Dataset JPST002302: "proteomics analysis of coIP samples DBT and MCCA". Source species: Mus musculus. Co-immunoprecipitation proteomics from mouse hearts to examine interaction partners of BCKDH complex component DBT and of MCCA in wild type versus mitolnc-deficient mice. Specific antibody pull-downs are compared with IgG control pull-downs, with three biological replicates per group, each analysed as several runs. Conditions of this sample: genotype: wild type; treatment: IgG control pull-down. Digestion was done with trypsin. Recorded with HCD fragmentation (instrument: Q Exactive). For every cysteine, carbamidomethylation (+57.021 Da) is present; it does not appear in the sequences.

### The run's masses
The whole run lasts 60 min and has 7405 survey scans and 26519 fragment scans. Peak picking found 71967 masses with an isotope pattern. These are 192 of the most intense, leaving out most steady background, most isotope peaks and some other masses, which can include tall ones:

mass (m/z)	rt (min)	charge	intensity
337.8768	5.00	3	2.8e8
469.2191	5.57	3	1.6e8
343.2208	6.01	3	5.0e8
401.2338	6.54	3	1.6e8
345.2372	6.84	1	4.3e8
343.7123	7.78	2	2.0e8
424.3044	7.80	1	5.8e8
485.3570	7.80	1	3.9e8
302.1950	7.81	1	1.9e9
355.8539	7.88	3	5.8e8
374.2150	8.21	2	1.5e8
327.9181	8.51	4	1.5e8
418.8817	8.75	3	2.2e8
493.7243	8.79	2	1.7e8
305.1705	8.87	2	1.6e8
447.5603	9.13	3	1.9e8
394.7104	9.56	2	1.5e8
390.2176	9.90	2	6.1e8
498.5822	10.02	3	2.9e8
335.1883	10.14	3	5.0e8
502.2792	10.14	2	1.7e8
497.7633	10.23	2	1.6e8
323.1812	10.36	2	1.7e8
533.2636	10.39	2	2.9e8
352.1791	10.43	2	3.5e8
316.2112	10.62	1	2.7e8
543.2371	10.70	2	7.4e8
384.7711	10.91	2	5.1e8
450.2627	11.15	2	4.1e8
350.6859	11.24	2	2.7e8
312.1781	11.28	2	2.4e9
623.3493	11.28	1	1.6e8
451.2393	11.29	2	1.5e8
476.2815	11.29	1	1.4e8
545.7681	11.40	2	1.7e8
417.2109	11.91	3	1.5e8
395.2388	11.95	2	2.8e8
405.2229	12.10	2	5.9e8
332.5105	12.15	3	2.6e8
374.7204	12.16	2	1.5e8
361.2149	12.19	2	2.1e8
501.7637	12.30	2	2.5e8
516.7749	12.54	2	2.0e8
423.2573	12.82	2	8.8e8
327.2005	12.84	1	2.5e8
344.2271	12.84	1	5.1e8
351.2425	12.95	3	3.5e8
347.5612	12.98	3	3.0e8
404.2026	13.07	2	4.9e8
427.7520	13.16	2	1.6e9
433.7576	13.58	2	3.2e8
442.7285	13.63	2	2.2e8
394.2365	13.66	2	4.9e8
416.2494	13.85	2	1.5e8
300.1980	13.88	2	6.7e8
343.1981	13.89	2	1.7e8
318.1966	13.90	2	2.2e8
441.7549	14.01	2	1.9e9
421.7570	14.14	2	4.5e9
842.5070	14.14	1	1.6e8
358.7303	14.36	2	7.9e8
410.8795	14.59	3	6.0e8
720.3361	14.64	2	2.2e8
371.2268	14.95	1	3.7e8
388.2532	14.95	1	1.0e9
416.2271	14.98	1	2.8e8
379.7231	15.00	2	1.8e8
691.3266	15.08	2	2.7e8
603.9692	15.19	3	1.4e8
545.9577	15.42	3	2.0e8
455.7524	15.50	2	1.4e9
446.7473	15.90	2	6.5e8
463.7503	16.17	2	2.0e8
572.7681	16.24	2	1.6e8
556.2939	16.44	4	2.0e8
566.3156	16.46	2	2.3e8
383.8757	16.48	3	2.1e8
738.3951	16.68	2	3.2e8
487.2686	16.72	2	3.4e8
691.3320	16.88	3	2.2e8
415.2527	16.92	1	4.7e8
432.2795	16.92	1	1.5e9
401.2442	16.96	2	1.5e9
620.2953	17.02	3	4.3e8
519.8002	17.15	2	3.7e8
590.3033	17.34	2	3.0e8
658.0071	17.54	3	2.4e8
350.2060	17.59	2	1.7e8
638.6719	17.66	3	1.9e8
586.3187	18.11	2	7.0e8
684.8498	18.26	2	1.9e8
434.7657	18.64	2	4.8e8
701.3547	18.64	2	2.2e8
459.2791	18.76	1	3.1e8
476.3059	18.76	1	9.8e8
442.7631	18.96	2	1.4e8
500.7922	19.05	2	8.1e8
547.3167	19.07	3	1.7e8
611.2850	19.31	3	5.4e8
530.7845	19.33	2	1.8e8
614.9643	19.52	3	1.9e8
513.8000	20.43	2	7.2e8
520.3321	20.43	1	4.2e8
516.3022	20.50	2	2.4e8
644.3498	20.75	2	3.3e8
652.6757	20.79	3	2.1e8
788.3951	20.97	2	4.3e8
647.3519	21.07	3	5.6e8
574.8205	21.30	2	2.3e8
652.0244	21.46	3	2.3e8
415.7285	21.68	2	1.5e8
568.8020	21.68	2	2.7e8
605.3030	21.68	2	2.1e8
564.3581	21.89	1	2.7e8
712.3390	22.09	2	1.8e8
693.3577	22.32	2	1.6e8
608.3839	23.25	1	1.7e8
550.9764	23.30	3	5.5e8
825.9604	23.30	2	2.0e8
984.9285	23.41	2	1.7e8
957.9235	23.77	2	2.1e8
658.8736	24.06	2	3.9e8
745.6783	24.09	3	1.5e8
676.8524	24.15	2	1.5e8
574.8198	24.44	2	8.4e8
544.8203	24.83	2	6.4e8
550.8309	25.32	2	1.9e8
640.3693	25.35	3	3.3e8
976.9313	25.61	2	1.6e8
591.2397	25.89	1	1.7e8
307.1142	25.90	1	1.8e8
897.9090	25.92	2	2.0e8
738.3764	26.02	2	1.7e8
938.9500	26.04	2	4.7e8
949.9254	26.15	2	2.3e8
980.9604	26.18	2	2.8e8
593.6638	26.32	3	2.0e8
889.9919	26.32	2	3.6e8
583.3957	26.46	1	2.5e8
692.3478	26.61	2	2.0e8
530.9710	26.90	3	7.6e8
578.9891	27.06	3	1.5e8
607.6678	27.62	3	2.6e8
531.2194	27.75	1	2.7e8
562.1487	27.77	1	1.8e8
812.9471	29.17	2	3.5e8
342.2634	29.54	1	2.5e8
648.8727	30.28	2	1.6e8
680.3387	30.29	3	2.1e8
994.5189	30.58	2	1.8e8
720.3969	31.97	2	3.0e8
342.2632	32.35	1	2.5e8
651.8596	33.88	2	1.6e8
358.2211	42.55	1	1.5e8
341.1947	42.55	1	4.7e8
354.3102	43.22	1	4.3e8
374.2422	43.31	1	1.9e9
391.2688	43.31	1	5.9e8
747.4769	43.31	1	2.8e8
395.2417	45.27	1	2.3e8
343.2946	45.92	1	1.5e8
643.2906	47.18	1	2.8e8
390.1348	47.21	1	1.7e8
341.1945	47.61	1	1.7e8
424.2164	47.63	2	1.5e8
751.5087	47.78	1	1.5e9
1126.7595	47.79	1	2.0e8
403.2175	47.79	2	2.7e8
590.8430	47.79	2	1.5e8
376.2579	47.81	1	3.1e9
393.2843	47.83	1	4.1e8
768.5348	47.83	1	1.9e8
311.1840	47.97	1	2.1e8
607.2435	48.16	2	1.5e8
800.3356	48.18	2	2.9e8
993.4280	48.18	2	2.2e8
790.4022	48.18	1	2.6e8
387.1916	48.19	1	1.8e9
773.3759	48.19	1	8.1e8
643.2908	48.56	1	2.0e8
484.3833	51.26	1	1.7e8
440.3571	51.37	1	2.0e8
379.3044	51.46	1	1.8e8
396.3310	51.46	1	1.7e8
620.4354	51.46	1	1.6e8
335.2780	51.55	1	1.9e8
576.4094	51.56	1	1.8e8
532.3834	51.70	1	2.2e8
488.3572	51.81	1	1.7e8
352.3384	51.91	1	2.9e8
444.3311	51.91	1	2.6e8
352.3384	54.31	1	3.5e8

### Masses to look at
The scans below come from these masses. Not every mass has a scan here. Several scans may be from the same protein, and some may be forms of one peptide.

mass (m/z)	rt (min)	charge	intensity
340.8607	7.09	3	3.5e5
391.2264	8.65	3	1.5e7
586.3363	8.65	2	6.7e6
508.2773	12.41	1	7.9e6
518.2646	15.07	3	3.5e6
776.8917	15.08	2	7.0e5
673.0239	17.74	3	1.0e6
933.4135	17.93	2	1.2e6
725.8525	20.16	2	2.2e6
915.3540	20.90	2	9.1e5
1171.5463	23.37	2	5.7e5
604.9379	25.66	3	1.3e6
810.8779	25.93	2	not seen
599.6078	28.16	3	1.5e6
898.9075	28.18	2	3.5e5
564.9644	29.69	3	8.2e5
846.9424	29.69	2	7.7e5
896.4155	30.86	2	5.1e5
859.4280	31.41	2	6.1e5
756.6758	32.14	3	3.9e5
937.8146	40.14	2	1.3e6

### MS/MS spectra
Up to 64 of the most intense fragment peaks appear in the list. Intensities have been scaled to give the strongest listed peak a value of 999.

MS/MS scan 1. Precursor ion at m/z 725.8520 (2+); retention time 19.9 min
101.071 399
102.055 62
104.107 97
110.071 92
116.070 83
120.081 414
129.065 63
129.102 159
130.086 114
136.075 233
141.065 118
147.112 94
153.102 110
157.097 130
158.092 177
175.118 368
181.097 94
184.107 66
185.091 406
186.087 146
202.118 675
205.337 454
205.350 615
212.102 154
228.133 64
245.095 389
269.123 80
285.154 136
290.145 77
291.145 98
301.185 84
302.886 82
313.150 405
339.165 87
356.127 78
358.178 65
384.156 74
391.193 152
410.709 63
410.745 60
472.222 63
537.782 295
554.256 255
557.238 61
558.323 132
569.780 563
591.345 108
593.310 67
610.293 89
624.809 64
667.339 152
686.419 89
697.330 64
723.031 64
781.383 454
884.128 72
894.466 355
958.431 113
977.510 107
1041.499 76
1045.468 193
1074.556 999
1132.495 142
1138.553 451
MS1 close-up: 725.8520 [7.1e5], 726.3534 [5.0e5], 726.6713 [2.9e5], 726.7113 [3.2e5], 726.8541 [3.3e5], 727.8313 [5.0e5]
Peak annotations: y1 +R at 175.118 | y2 +D at 290.145 | y3 +T at 391.193 | y4 +Y at 554.256 | y5 +L at 667.339 | y6 +N at 781.383 | y7 +I at 894.466 | y8 +M[+15.9949] at 1041.499 | y9 +P at 1138.553 | y9++ at 569.780 | b2 +[+26.0157]-TG at 185.091 | b3 +Q at 313.150 | b5 +PM[+15.9949] at 557.238 | y1-NH3 at 158.092 | y8-CH4SO at 977.510 | y9-CH4SO at 1074.556 | y9-CH4SO++ at 537.782 | y10-H2O++ at 624.809 | a2 at 157.097 | a3 at 285.154 | int PM[+15.9949]I at 358.178 | int PM[+15.9949]IN at 472.222 | Imm-Q at 101.071 | Imm-Y at 136.075
Matches:
* [+26.0157]-TGQPM[+15.9949]INLYTDR (probable)

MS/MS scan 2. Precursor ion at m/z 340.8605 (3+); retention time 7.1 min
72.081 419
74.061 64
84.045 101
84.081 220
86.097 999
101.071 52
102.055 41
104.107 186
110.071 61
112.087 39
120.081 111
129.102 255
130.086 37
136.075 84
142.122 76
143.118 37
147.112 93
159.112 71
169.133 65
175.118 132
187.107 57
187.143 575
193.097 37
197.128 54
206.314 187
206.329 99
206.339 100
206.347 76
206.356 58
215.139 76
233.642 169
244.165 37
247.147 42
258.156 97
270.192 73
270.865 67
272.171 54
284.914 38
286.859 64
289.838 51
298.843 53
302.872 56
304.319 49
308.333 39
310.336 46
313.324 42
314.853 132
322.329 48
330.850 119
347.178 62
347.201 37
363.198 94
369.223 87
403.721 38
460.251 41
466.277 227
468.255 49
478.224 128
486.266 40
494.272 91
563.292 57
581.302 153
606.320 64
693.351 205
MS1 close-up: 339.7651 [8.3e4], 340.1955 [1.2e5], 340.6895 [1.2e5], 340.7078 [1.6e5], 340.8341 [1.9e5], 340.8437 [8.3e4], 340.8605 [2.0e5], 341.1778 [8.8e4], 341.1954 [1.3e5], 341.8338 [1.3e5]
Peak annotations: y1 +R at 175.118 | y3 +TS at 363.198 | y4 +D at 478.224 | y5 +K at 606.320 | y6 +S at 693.351 | y6++ at 347.178 | y7++ +I at 403.721 | b2 +LT at 215.139 | b2-H2O at 197.128 | a2 at 187.143 | Imm-T at 74.061 | Imm-K-NH3 at 84.081 | Imm-L/I at 86.097 | Imm-R-NH3 at 112.087
Matches:
* LTISKDTSR (secure)

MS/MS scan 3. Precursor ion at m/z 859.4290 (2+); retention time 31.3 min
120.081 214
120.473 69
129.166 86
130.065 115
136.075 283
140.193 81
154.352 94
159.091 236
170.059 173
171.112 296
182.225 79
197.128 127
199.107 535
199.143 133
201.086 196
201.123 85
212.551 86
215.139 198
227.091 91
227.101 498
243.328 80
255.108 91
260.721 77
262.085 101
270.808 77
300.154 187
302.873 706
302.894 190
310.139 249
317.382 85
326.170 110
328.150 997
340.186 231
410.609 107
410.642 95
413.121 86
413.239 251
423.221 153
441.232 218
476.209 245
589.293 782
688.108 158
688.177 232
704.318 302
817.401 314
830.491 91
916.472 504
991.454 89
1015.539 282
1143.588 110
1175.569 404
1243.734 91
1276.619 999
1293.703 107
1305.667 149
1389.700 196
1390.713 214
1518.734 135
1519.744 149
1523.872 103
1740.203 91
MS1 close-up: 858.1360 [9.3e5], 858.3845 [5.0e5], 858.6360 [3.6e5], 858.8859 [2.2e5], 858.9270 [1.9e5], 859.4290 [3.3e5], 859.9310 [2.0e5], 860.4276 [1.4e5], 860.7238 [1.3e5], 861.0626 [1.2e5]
Peak annotations: y7 at 916.472 | y9 +VC at 1175.569 | b2 +GL at 171.112 | b3 +E at 300.154 | b4 +L at 413.239
Matches:
* GLELEVCENELQRK with an M+1 precursor (uncertain)

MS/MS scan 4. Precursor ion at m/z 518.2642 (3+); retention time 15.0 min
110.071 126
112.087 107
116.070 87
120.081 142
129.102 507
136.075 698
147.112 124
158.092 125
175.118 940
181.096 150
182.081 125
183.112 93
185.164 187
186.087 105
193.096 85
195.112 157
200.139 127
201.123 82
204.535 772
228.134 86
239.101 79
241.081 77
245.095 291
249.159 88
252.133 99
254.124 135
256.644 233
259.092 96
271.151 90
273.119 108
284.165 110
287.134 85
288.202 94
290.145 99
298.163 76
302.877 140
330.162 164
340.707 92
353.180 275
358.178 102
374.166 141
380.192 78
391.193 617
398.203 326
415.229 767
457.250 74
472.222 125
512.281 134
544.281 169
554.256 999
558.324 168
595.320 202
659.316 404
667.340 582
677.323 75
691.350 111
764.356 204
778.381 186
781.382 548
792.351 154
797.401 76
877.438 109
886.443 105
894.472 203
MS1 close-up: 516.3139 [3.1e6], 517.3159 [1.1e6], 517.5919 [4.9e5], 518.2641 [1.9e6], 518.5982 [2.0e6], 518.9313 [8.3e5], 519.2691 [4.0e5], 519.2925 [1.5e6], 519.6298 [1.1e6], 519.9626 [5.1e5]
Against scan 1, this peptide measures about 102.08 Da heavier. Shared peaks include scan 1's y1, y2, y3, y4, y5, y6 and y7. Moved by the same mass: scan 1's b3 to 415.229 (b4 here), b5 to 659.316 (b6 here).
Peak annotations: y1 +R at 175.118 | y2 +D at 290.145 | y3 +T at 391.193 | y4 +Y at 554.256 | y5 +L at 667.340 | y6 +N at 781.382 | y7 +I at 894.472 | b4 at 415.229 | b5 +P at 512.281 | b5++ at 256.644 | b6 +M[+15.9949] at 659.316 | b6++ at 330.162 | b8 +IN at 886.443 | y1-NH3 at 158.092 | y2-NH3 at 273.119 | y3-NH3 at 374.166 | y6-NH3 at 764.356 | y7-NH3 at 877.438 | b4-NH3 at 398.203 | b6-CH4SO at 595.320 | int GQ at 186.087 | int IN-CO at 200.139 | int IN at 228.134 | int PM[+15.9949] at 245.095 | int TGQ at 287.134 | int PM[+15.9949]I at 358.178 | int PM[+15.9949]IN at 472.222 | Imm-R-NH3 at 112.087 | Imm-Y at 136.075
Matches:
* KTGQPM[+15.9949]INLYTDR (secure)

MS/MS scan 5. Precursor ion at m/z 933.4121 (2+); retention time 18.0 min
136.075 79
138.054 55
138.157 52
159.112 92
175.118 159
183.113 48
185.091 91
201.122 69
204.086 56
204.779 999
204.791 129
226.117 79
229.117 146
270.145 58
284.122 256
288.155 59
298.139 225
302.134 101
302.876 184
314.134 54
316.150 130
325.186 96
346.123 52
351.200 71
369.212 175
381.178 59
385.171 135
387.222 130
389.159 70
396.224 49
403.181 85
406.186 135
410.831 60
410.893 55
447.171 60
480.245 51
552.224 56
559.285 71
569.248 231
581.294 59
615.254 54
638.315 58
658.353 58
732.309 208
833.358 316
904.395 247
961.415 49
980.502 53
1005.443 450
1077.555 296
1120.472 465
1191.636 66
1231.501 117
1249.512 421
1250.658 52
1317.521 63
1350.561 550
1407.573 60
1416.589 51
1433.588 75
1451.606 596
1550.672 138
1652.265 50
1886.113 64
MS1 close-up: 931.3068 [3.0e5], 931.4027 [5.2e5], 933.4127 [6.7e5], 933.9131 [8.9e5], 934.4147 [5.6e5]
Peak annotations: y1 +R at 175.118 | y3 +CA at 406.186 | y4 +Y at 569.248 | y5 +Y at 732.309 | y6 +T at 833.358 | y7 +A at 904.395 | y8 +T at 1005.443 | y9 +D at 1120.472 | y10 +E at 1249.512 | y11 +T at 1350.561 | y12 +T at 1451.606 | y13 +V at 1550.672 | b2 +LD at 229.117 | b3 +S at 316.150 | y3-NH3 at 389.159 | y4-NH3 at 552.224 | y10-H2O at 1231.501 | y12-H2O at 1433.588 | b3-H2O at 298.139 | a2 at 201.122 | a3 at 288.155 | int DSV-H2O at 284.122 | int DSV at 302.134 | int TED at 346.123 | int DSVT at 403.181 | int TTED at 447.171 | Imm-Y at 136.075
Matches:
* LDSVTTEDTATYYCAR (secure)

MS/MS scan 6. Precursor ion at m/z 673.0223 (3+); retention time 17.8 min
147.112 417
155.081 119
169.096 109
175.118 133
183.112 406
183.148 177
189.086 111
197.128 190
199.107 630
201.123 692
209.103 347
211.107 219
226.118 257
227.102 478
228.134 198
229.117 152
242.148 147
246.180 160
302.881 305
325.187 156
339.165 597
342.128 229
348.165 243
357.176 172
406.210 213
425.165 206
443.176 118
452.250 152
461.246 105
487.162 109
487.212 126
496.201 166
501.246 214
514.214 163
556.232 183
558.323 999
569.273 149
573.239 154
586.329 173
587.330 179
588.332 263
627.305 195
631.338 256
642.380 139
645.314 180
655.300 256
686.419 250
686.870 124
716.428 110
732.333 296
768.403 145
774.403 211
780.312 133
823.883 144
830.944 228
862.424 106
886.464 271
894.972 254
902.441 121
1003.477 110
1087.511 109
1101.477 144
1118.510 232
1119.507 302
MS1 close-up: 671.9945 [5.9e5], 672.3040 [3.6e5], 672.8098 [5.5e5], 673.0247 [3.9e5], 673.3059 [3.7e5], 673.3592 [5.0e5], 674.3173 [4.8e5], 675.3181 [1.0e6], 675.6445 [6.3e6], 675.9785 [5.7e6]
Peak annotations: y1 +K at 147.112 | y2 +V at 246.180 | y6 at 558.323 | y7 +K at 686.419 | y15++ at 774.403 | y16++ +L at 830.944 | y17++ +Q at 894.972 | b2 +EV at 229.117 | b3 +Q at 357.176 | y17-NH3++ at 886.464 | b2-H2O at 211.107 | b3-H2O at 339.165 | b4-H2O at 452.250 | b10-H2O at 1101.477 | a2 at 201.123 | int PGA at 226.118
Matches:
* EVQLQESGPELVKPGASVK and a sodium ion in place of a proton (+21.982 Da), position not fixed by the fragments (uncertain)

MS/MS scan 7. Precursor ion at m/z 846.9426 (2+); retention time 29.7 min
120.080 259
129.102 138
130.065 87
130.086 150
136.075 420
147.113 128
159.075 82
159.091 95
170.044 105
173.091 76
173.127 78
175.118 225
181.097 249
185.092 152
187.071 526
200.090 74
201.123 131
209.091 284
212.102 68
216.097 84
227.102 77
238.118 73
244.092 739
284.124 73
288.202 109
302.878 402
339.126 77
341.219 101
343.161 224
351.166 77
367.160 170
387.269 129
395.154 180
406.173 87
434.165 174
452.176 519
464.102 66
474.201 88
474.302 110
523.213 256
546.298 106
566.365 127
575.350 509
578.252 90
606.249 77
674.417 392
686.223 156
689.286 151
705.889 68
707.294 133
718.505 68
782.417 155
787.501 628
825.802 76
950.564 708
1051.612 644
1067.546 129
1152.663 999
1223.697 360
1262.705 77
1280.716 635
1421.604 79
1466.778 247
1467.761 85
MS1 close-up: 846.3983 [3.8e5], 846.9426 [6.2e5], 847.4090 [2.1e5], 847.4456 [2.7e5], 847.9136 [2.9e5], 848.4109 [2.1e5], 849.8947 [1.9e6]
Peak annotations: y1 +R at 175.118 | y2 +L at 288.202 | y3 +V at 387.269 | y4 +S at 474.302 | y5 +T at 575.350 | y6 +V at 674.417 | y7 +L at 787.501 | y8 +Y at 950.564 | y9 +T at 1051.612 | y10 +T at 1152.663 | y11 +A at 1223.697 | y12 +G at 1280.716 | y14 +GE at 1466.778 | y15++ +P at 782.417 | b2 +EP at 227.102 | b3 +G at 284.124 | y12-H2O at 1262.705 | b2-H2O at 209.091 | b4-H2O at 395.154 | b5-H2O at 452.176 | b6-H2O at 523.213 | int GE-CO at 159.075 | int AT at 173.091 | int VT-CO at 173.127 | int GE at 187.071 | int VT at 201.123 | int GEG at 244.092 | Imm-Y at 136.075
Matches:
* EPGEGATTYLVTSVLR (secure)

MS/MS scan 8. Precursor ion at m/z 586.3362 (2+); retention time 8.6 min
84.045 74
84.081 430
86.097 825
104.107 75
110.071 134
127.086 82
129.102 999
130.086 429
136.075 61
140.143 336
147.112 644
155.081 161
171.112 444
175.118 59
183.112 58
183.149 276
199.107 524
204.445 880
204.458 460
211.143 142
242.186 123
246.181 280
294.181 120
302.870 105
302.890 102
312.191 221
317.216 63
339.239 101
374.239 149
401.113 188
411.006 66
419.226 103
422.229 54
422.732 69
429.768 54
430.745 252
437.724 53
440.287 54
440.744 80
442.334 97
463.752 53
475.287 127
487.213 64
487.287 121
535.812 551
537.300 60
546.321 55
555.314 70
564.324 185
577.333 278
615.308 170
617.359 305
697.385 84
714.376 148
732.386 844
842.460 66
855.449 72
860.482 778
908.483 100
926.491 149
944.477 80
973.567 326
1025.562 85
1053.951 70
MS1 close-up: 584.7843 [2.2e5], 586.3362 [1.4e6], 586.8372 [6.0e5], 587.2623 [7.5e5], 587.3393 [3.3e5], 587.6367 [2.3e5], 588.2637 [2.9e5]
Peak annotations: y1 +K at 147.112 | y2 +V at 246.181 | y3 +A at 317.216 | y4 +G at 374.239 | y5 +T at 475.287 | y6 +A at 546.321 | y7 +A at 617.359 | y8 +D at 732.386 | y9 +K at 860.482 | y9++ at 430.745 | y10 +I at 973.567 | y10++ at 487.287 | y11++ +P at 535.812 | b2 +TP at 199.107 | b3 +I at 312.191 | b4 +K at 440.287 | b5 +D at 555.314 | b7 +AA at 697.385 | b9 +TG at 855.449 | b10 +A at 926.491 | b10++ at 463.752 | b11 +V at 1025.562 | y1-H2O at 129.102 | y1-NH3 at 130.086 | y8-H2O at 714.376 | y9-NH3++ at 422.229 | b3-H2O at 294.181 | b5-H2O at 537.300 | b9-H2O++ at 419.226 | b10-H2O at 908.483 | a2 at 171.112 | precursor-H2O++ at 577.333 | int PI-CO at 183.149 | int PI at 211.143 | int IK at 242.186 | int PIK at 339.239 | Imm-K-NH3 at 84.081 | Imm-L/I at 86.097
Matches:
* TPIKDAATGAVK (secure)

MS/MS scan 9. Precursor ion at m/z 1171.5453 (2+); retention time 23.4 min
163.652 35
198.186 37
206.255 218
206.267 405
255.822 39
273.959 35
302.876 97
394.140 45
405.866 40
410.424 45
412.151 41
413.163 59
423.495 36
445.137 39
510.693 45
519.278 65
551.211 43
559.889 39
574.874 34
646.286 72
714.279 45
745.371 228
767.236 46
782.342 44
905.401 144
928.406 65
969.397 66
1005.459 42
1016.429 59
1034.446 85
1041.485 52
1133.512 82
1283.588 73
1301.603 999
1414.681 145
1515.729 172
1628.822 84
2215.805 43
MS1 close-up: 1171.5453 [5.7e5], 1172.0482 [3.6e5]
Peak annotations: y5 at 519.278 | y7 +PE at 745.371 | y8 +C at 905.401 | y9 +E at 1034.446 | y10 +V at 1133.512 | y12 +PA at 1301.603 | y13 +L at 1414.681 | y14 +T at 1515.729 | y15 +L at 1628.822 | b3 +YTM[+15.9949] at 412.151 | b6 +SSQ at 714.279 | b8 +LT at 928.406 | b9 +L at 1041.485 | y9-H2O at 1016.429 | y12-H2O at 1283.588 | b3-H2O at 394.140 | int PEGE at 413.163
Matches:
* YTM[+15.9949]SSQLTLPAVECPEGESVK (secure)

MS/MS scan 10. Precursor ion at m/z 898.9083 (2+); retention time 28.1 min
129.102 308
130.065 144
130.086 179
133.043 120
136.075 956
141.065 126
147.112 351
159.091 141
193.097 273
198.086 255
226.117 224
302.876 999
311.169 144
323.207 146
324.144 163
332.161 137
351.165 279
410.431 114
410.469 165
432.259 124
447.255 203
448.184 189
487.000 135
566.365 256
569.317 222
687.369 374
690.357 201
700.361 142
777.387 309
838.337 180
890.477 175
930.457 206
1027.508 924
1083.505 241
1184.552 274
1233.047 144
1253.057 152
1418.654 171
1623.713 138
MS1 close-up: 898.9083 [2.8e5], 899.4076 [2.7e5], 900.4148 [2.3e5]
Peak annotations: y1 +K at 147.112 | y3 +WV at 432.259 | y4 +H at 569.317 | y5 +M at 700.361 | y8 +GYY at 1083.505 | y9 +T at 1184.552 | y11 +SF at 1418.654 | y1-H2O at 129.102 | y1-NH3 at 130.086 | b2-H2O at 141.065 | b3-H2O at 198.086 | b5-H2O at 448.184 | Imm-Y at 136.075 | Imm-W at 159.091
Matches:
* ASGYSFTGYYMHWVK (secure)

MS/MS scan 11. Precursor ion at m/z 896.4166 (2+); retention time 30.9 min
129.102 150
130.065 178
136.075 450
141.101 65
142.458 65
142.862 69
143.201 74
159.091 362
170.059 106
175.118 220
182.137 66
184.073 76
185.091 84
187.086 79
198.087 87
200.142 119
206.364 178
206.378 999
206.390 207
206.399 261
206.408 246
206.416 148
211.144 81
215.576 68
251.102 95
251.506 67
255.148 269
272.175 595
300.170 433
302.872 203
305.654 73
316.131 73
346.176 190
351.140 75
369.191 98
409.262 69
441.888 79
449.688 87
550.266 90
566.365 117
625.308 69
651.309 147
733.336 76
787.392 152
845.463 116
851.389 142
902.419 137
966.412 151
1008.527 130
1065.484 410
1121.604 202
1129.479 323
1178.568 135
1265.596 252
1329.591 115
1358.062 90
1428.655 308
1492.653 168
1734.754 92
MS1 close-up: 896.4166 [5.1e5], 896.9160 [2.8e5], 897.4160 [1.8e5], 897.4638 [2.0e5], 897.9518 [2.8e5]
Peak annotations: y1 +R at 175.118 | y5 at 651.309 | y7 +AE at 851.389 | y8 +D at 966.412 | y9 +Y at 1129.479 | y11 +SL at 1329.591 | y12 +Y at 1492.653 | b2 +WL at 300.170 | b4 +YS at 550.266 | y7-CH4SO at 787.392 | y8-CH4SO at 902.419 | y9-CH4SO at 1065.484 | y10-CH4SO at 1178.568 | y11-CH4SO at 1265.596 | y12-CH4SO at 1428.655 | a2 at 272.175 | Imm-Y at 136.075 | Imm-W at 159.091
Matches:
* WLYSLYDAETLM[+15.9949]DR (secure)

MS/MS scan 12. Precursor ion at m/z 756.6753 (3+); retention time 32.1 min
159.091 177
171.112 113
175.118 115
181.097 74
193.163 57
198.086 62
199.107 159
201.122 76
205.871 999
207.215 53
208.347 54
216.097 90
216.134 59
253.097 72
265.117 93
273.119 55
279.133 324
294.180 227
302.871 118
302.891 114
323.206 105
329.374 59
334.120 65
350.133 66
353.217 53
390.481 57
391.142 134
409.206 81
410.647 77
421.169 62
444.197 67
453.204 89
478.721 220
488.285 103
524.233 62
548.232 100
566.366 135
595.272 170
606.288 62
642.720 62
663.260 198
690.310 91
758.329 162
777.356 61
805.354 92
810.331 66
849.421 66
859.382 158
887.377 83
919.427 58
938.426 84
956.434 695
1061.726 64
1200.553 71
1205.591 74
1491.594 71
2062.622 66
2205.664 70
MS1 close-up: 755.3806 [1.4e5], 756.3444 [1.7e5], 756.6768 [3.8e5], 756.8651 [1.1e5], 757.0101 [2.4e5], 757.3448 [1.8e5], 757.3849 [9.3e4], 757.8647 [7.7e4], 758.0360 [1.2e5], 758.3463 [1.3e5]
Peak annotations: y2 +FK at 294.180 | y3 +D at 409.206 | y4 +D at 524.233 | y5 +A at 595.272 | y6 +Y at 758.329 | y7 +T at 859.382 | y8 +P at 956.434 | y8++ at 478.721 | b2 +WM[+15.9949] at 334.120 | b3 +G at 391.142 | b5 +WI at 690.310 | y8-H2O at 938.426 | b7-H2O at 887.377 | int YAD at 350.133 | int PTYAD at 548.232 | int PTYADD at 663.260 | Imm-W at 159.091
Matches:
* WM[+15.9949]GWINTYSGVPTYADDFK with an M+1 precursor (probable)
* W[+15.9949]MGWINTYSGVPTYADDFK with an M+1 precursor (outside chance)
These differ only in where the modification sits.

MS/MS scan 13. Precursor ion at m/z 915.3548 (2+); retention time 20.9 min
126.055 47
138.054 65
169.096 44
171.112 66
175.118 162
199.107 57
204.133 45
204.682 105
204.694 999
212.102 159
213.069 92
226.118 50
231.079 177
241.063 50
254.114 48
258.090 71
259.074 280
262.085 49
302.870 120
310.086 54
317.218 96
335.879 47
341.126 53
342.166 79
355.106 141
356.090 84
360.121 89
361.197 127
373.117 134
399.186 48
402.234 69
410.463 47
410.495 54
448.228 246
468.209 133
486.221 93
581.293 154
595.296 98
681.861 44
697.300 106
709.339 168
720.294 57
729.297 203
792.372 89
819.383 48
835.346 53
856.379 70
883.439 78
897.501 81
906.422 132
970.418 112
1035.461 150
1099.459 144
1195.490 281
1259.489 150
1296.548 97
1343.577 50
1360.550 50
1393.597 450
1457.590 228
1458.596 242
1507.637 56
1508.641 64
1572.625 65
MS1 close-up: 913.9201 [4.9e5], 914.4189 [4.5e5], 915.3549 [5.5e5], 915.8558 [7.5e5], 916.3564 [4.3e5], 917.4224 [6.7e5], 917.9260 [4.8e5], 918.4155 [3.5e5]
Peak annotations: y1 +R at 175.118 | y2 +W at 361.197 | y3 +S at 448.228 | y4 +F at 595.296 | y5 +N at 709.339 | y6 +M[+15.9949] at 856.379 | y7 +N at 970.418 | y8 +E at 1099.459 | y9 +C at 1259.489 | y10 +T at 1360.550 | y11 +P at 1457.590 | y11++ at 729.297 | y12 +N[+0.9840] at 1572.625 | y13++ +P at 835.346 | b2 +CP at 258.090 | b3 +N[+0.9840] at 373.117 | y6-CH4SO at 792.372 | y7-CH4SO at 906.422 | y8-CH4SO at 1035.461 | y9-CH4SO at 1195.490 | y10-CH4SO at 1296.548 | y11-CH4SO at 1393.597 | y11-CH4SO++ at 697.300 | y11-H2O++ at 720.294 | b3-H2O at 355.106 | b3-NH3 at 356.090 | y11 M+1 at 1458.596
Matches:
* CPN[+0.9840]PTCENM[+15.9949]NFSWR (secure)

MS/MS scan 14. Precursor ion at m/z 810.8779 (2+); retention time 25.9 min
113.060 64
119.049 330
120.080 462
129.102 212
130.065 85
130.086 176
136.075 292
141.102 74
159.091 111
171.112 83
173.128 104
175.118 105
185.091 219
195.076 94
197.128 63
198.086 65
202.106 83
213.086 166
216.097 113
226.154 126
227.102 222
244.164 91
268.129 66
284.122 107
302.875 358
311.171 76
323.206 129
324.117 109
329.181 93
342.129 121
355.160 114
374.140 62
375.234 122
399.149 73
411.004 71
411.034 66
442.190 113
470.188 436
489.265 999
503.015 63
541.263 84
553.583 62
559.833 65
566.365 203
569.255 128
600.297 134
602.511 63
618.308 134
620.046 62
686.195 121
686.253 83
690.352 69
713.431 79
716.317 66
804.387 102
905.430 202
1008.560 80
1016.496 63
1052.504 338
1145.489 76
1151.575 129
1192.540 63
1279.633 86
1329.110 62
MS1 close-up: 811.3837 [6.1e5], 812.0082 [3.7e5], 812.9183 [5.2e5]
Peak annotations: y5 at 489.265 | y6 +E at 618.308 | y7 +W at 804.387 | y8 +T at 905.430 | y9 +F at 1052.504 | y10 +V at 1151.575 | y12 +GA at 1279.633 | b2 +DP at 213.086 | b3 +E at 342.129 | b4 +G at 399.149 | b5 +A at 470.188 | b6 +V at 569.255 | b7 +F at 716.317 | y1-H2O at 129.102 | y1-NH3 at 130.086 | y6-H2O at 600.297 | b2-H2O at 195.076 | b3-H2O at 324.117 | a2 at 185.091 | a5 at 442.190 | a6 at 541.263 | int AV at 171.112 | int PE at 227.102 | int PEG at 284.122 | int PEGA at 355.160 | Imm-F at 120.080 | Imm-W at 159.091
Matches:
* DPEGAVFTWEPSTGK (secure)

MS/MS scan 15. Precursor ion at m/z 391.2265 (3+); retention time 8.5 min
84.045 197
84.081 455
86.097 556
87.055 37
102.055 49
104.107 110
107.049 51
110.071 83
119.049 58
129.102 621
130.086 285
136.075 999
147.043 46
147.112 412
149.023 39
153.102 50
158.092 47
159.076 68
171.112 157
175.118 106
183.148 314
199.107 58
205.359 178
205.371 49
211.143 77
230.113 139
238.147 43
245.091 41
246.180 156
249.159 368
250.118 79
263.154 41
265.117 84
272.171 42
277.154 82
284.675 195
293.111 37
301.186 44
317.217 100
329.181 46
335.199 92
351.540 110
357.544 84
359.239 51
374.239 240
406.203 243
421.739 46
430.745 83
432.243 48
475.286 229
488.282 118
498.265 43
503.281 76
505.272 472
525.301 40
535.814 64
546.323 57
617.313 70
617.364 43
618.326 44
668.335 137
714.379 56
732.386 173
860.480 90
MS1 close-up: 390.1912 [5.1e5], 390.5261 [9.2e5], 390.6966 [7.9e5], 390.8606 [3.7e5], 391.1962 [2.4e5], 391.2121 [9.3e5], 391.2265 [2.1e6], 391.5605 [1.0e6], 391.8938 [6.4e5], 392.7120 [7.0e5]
Same neutral mass as scan 8, in a different charge state and at about the same time. Shared peaks include that scan's y4, y5, y6, y7, y8, y9, y9++ and y11++.
Peak annotations: y1 +K at 147.112 | y2 +V at 246.180 | y3 +A at 317.217 | y4 +G at 374.239 | y5 +T at 475.286 | y5++ at 238.147 | y6 +A at 546.323 | y7 +A at 617.364 | y8 +D at 732.386 | y9 +K at 860.480 | y9++ at 430.745 | y11++ +PI at 535.814 | y11+++ at 357.544 | b2 +TP at 199.107 | y1-H2O at 129.102 | y1-NH3 at 130.086 | y8-H2O at 714.379 | y9-H2O++ at 421.739 | a2 at 171.112 | int ATG at 230.113 | int TGAV at 329.181 | int PIKDA at 525.301 | Imm-K-NH3 at 84.081 | Imm-L/I at 86.097
Matches:
* TPIKDAATGAVK (secure)

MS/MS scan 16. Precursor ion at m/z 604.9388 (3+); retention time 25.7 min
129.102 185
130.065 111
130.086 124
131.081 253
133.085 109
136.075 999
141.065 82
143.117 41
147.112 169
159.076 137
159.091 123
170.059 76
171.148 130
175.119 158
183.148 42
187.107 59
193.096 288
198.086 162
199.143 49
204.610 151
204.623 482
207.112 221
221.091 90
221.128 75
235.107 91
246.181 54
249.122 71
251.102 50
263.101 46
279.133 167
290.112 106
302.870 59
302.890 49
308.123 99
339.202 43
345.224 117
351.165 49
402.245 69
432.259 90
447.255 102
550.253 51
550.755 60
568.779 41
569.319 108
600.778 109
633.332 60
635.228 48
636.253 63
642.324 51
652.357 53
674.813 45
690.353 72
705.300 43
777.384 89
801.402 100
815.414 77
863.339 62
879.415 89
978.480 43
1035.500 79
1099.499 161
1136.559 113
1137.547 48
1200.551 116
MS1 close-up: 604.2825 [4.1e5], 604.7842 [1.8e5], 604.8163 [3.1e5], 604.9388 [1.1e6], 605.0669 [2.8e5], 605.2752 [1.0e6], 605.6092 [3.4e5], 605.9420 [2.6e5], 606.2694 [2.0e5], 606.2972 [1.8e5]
Against scan 10, this peptide measures about 15.99 Da heavier. Shared peaks include scan 10's y1, y3 and y4. Moved by the same mass: that scan's y8 to 1099.499, y9 to 1200.551.
Peak annotations: y1 +K at 147.112 | y2 +V at 246.181 | y3 +W at 432.259 | y4 +H at 569.319 | y6 +YM[+15.9949] at 879.415 | y8 +GY at 1099.499 | y8++ at 550.253 | y9 +T at 1200.551 | y9++ at 600.778 | b2 +AS at 159.076 | y1-H2O at 129.102 | y1-NH3 at 130.086 | y5-CH4SO at 652.357 | y6-CH4SO at 815.414 | y7-CH4SO at 978.480 | y8-CH4SO at 1035.500 | y9-CH4SO++ at 568.779 | b2-H2O at 141.065 | b3-H2O at 198.086 | a2 at 131.081 | int SGY-H2O at 290.112 | int SGY at 308.123 | Imm-Y at 136.075 | Imm-W at 159.091 | y8++ M+1 at 550.755
Matches:
* ASGYSFTGYYM[+15.9949]HWVK (secure)

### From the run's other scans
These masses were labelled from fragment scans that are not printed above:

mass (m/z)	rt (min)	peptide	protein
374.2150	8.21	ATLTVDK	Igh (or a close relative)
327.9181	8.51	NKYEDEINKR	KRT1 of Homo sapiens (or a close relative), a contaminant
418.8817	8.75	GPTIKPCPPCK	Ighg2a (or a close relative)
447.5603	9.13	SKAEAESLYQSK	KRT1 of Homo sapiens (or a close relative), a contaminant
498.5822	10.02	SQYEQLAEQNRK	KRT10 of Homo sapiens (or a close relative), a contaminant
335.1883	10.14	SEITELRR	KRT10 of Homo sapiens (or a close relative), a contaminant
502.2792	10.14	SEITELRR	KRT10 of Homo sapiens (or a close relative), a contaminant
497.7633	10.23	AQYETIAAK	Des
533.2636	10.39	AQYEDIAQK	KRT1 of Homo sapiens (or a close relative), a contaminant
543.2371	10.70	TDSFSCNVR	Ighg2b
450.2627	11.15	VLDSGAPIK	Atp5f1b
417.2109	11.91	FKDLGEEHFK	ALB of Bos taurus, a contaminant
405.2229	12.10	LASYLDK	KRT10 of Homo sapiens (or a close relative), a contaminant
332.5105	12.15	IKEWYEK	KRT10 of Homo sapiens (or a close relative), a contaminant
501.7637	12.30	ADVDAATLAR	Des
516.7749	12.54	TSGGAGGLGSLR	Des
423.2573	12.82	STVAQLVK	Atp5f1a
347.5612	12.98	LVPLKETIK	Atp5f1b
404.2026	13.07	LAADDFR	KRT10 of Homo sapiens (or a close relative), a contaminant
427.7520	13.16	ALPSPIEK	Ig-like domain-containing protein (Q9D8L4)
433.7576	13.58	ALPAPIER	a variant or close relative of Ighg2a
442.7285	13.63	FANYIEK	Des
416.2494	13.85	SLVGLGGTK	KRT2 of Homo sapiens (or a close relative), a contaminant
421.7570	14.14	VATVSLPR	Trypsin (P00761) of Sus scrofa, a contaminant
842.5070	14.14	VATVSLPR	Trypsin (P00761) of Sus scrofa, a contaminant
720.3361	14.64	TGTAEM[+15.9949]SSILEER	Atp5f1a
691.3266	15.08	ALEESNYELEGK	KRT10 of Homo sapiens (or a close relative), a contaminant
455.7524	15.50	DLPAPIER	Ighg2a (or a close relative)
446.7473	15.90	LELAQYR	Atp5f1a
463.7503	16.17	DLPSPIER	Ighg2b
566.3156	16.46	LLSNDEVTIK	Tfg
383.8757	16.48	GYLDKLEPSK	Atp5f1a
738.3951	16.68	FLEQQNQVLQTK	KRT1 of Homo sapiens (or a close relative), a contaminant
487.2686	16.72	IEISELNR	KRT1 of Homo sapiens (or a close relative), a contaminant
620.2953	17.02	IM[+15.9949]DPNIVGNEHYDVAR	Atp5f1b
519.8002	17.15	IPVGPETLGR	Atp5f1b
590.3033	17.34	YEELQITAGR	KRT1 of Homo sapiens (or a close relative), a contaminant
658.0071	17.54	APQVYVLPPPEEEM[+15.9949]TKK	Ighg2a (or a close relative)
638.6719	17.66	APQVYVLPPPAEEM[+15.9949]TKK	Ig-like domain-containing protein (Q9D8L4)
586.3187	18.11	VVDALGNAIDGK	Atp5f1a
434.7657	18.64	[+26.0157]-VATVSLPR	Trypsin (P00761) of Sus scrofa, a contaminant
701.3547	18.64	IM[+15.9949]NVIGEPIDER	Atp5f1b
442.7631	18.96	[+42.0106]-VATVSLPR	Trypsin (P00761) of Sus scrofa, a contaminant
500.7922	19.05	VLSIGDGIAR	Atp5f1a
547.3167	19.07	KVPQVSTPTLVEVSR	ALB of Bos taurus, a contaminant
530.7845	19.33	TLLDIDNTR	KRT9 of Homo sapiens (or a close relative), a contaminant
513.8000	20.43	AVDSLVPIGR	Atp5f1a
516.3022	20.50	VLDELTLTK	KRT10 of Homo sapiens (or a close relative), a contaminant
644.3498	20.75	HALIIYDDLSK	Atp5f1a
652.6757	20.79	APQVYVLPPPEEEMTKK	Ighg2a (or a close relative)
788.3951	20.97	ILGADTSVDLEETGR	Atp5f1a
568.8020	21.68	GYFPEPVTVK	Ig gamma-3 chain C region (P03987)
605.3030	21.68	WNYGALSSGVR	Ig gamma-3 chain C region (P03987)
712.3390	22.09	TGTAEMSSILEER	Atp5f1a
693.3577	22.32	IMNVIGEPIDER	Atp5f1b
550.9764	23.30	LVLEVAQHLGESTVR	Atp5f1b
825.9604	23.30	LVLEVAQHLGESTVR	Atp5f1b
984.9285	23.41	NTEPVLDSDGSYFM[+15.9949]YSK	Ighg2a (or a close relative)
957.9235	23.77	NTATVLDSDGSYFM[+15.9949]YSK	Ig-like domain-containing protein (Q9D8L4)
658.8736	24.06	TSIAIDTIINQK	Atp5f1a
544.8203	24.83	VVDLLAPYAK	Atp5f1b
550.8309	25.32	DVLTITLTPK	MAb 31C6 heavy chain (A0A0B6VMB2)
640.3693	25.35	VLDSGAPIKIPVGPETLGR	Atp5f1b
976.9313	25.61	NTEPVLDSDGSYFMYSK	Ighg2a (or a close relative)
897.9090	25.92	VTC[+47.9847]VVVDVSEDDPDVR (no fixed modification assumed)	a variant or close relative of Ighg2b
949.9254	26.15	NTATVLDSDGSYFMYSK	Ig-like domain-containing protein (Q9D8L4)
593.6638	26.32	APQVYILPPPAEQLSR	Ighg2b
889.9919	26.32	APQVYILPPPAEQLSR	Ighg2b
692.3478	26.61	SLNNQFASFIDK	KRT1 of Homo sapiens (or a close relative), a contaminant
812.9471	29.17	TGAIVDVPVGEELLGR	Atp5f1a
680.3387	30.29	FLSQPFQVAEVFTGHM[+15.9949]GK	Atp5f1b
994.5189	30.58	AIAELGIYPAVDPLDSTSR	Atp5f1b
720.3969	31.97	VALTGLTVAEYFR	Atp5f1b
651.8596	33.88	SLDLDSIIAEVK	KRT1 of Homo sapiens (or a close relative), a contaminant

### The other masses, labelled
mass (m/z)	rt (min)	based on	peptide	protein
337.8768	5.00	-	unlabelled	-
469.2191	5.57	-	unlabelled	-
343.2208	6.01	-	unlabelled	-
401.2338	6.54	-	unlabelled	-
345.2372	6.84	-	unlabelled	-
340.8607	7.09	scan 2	LTISKDTSR	Ighv8-12
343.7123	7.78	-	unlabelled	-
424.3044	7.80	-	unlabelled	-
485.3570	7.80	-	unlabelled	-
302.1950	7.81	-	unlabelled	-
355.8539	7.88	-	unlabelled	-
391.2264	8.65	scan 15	TPIKDAATGAVK	Acadvl
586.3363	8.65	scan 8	TPIKDAATGAVK	Acadvl
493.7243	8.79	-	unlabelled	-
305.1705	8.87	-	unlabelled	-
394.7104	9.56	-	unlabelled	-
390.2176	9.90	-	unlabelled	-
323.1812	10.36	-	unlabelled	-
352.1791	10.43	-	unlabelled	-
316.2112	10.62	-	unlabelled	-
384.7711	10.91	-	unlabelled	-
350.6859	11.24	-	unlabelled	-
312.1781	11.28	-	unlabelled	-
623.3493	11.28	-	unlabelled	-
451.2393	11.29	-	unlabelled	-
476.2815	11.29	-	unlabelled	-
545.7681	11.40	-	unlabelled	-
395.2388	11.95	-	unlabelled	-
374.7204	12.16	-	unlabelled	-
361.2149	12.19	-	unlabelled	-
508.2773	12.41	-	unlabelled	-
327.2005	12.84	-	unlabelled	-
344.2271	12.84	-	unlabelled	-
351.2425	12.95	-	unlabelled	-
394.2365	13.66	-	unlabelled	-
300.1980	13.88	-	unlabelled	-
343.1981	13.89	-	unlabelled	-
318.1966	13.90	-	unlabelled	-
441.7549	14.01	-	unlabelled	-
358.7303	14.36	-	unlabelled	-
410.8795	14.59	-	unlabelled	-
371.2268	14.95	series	likely an ethoxylated polymer, in a series with steps of C2H4O	-
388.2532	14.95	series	likely an ethoxylated polymer, in a series with steps of C2H4O	-
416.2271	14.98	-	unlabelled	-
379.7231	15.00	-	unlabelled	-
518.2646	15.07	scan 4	KTGQPM[+15.9949]INLYTDR	Fus
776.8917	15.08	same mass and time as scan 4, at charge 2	KTGQPM[+15.9949]INLYTDR	Fus
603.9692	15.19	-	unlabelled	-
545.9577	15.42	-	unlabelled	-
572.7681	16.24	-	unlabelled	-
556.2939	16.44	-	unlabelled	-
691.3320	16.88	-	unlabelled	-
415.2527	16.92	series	likely an ethoxylated polymer, in a series with steps of C2H4O	-
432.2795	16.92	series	likely an ethoxylated polymer, in a series with steps of C2H4O	-
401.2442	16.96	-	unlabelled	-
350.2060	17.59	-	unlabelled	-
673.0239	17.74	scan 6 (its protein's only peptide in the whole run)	EVQLQESGPELVKPGASVK and a sodium ion in place of a proton (+21.982 Da), position not fixed by the fragments (only a guess)	Anti-V3 immunglobulin heavy chain (A0A978W7D6), if the peptide is right (rests on one peptide)
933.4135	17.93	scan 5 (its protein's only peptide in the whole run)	LDSVTTEDTATYYCAR	IgA heavy chain variable region (K7T9R0) (rests on one peptide)
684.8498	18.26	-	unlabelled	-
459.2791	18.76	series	likely an ethoxylated polymer, in a series with steps of C2H4O	-
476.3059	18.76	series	likely an ethoxylated polymer, in a series with steps of C2H4O	-
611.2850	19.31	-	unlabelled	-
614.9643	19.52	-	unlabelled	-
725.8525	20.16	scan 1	[+26.0157]-TGQPM[+15.9949]INLYTDR	Fus
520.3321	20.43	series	likely an ethoxylated polymer, in a series with steps of C2H4O	-
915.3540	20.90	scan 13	CPN[+0.9840]PTCENM[+15.9949]NFSWR	Fus
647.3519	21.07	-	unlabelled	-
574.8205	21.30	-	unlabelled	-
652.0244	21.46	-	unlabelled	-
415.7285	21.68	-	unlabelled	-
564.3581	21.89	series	likely an ethoxylated polymer, in a series with steps of C2H4O	-
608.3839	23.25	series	likely an ethoxylated polymer, in a series with steps of C2H4O	-
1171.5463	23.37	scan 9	YTM[+15.9949]SSQLTLPAVECPEGESVK	Igh
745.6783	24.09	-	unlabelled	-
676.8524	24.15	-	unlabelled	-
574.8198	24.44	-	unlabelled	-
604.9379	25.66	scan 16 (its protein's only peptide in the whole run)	ASGYSFTGYYM[+15.9949]HWVK	Ighv1-31 (rests on one peptide)
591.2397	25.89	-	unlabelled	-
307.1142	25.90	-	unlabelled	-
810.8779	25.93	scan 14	DPEGAVFTWEPSTGK	Igh
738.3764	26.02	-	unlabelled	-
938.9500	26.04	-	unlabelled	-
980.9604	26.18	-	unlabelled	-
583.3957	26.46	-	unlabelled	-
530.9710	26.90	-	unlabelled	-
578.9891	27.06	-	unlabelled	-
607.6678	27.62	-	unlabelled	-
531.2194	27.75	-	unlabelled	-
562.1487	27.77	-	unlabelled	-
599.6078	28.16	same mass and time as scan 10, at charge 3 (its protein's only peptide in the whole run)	ASGYSFTGYYMHWVK	Ighv1-31 (rests on one peptide)
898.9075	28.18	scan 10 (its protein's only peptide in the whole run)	ASGYSFTGYYMHWVK	Ighv1-31 (rests on one peptide)
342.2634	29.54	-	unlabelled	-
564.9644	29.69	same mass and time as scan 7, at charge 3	EPGEGATTYLVTSVLR	Igh
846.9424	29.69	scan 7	EPGEGATTYLVTSVLR	Igh
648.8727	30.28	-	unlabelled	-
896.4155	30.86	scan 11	WLYSLYDAETLM[+15.9949]DR	Crbn
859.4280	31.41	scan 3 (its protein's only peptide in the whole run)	GLELEVCENELQRK with an M+1 precursor (only a guess)	Lzts1, if the peptide is right (rests on one peptide)
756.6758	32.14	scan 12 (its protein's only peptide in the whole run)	WM[+15.9949]GWINTYSGVPTYADDFK with an M+1 precursor (site uncertain)	Ighv9-3 (rests on one peptide)
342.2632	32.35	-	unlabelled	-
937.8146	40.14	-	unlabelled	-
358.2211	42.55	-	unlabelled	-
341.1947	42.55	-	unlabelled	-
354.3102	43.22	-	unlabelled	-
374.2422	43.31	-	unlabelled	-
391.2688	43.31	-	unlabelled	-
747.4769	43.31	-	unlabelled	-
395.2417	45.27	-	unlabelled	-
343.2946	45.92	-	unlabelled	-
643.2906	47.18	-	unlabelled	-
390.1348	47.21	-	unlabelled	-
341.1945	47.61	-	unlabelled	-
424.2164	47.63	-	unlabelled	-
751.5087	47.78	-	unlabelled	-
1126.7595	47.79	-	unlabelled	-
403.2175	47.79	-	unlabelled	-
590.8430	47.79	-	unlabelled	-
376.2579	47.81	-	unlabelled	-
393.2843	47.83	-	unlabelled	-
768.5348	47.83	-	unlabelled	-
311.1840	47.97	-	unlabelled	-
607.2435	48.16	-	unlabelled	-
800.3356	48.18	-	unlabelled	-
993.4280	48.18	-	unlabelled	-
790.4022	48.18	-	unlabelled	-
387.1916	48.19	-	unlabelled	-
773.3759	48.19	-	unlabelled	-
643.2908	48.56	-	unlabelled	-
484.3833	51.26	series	likely an ethoxylated polymer, in a series with steps of C2H4O	-
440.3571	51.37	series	likely an ethoxylated polymer, in a series with steps of C2H4O	-
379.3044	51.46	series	likely an ethoxylated polymer, in a series with steps of C2H4O	-
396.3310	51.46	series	likely an ethoxylated polymer, in a series with steps of C2H4O	-
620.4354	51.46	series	likely an ethoxylated polymer, in a series with steps of C2H4O	-
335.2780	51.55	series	likely an ethoxylated polymer, in a series with steps of C2H4O	-
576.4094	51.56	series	likely an ethoxylated polymer, in a series with steps of C2H4O	-
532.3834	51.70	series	likely an ethoxylated polymer, in a series with steps of C2H4O	-
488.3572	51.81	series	likely an ethoxylated polymer, in a series with steps of C2H4O	-
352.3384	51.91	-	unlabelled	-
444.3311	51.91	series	likely an ethoxylated polymer, in a series with steps of C2H4O	-
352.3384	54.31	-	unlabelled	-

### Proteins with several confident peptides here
- Scans 1, 4 and 13: 3 peptides of RNA-binding protein FUS (Fus, P56959). These scans cover residues 309-321 and 421-434 of its 518 residues.
- Scans 7, 9 and 14: 3 peptides of Igh protein (Igh, Q2KHS9). These scans cover residues 204-224, 287-301 and 417-432 of its 486 residues.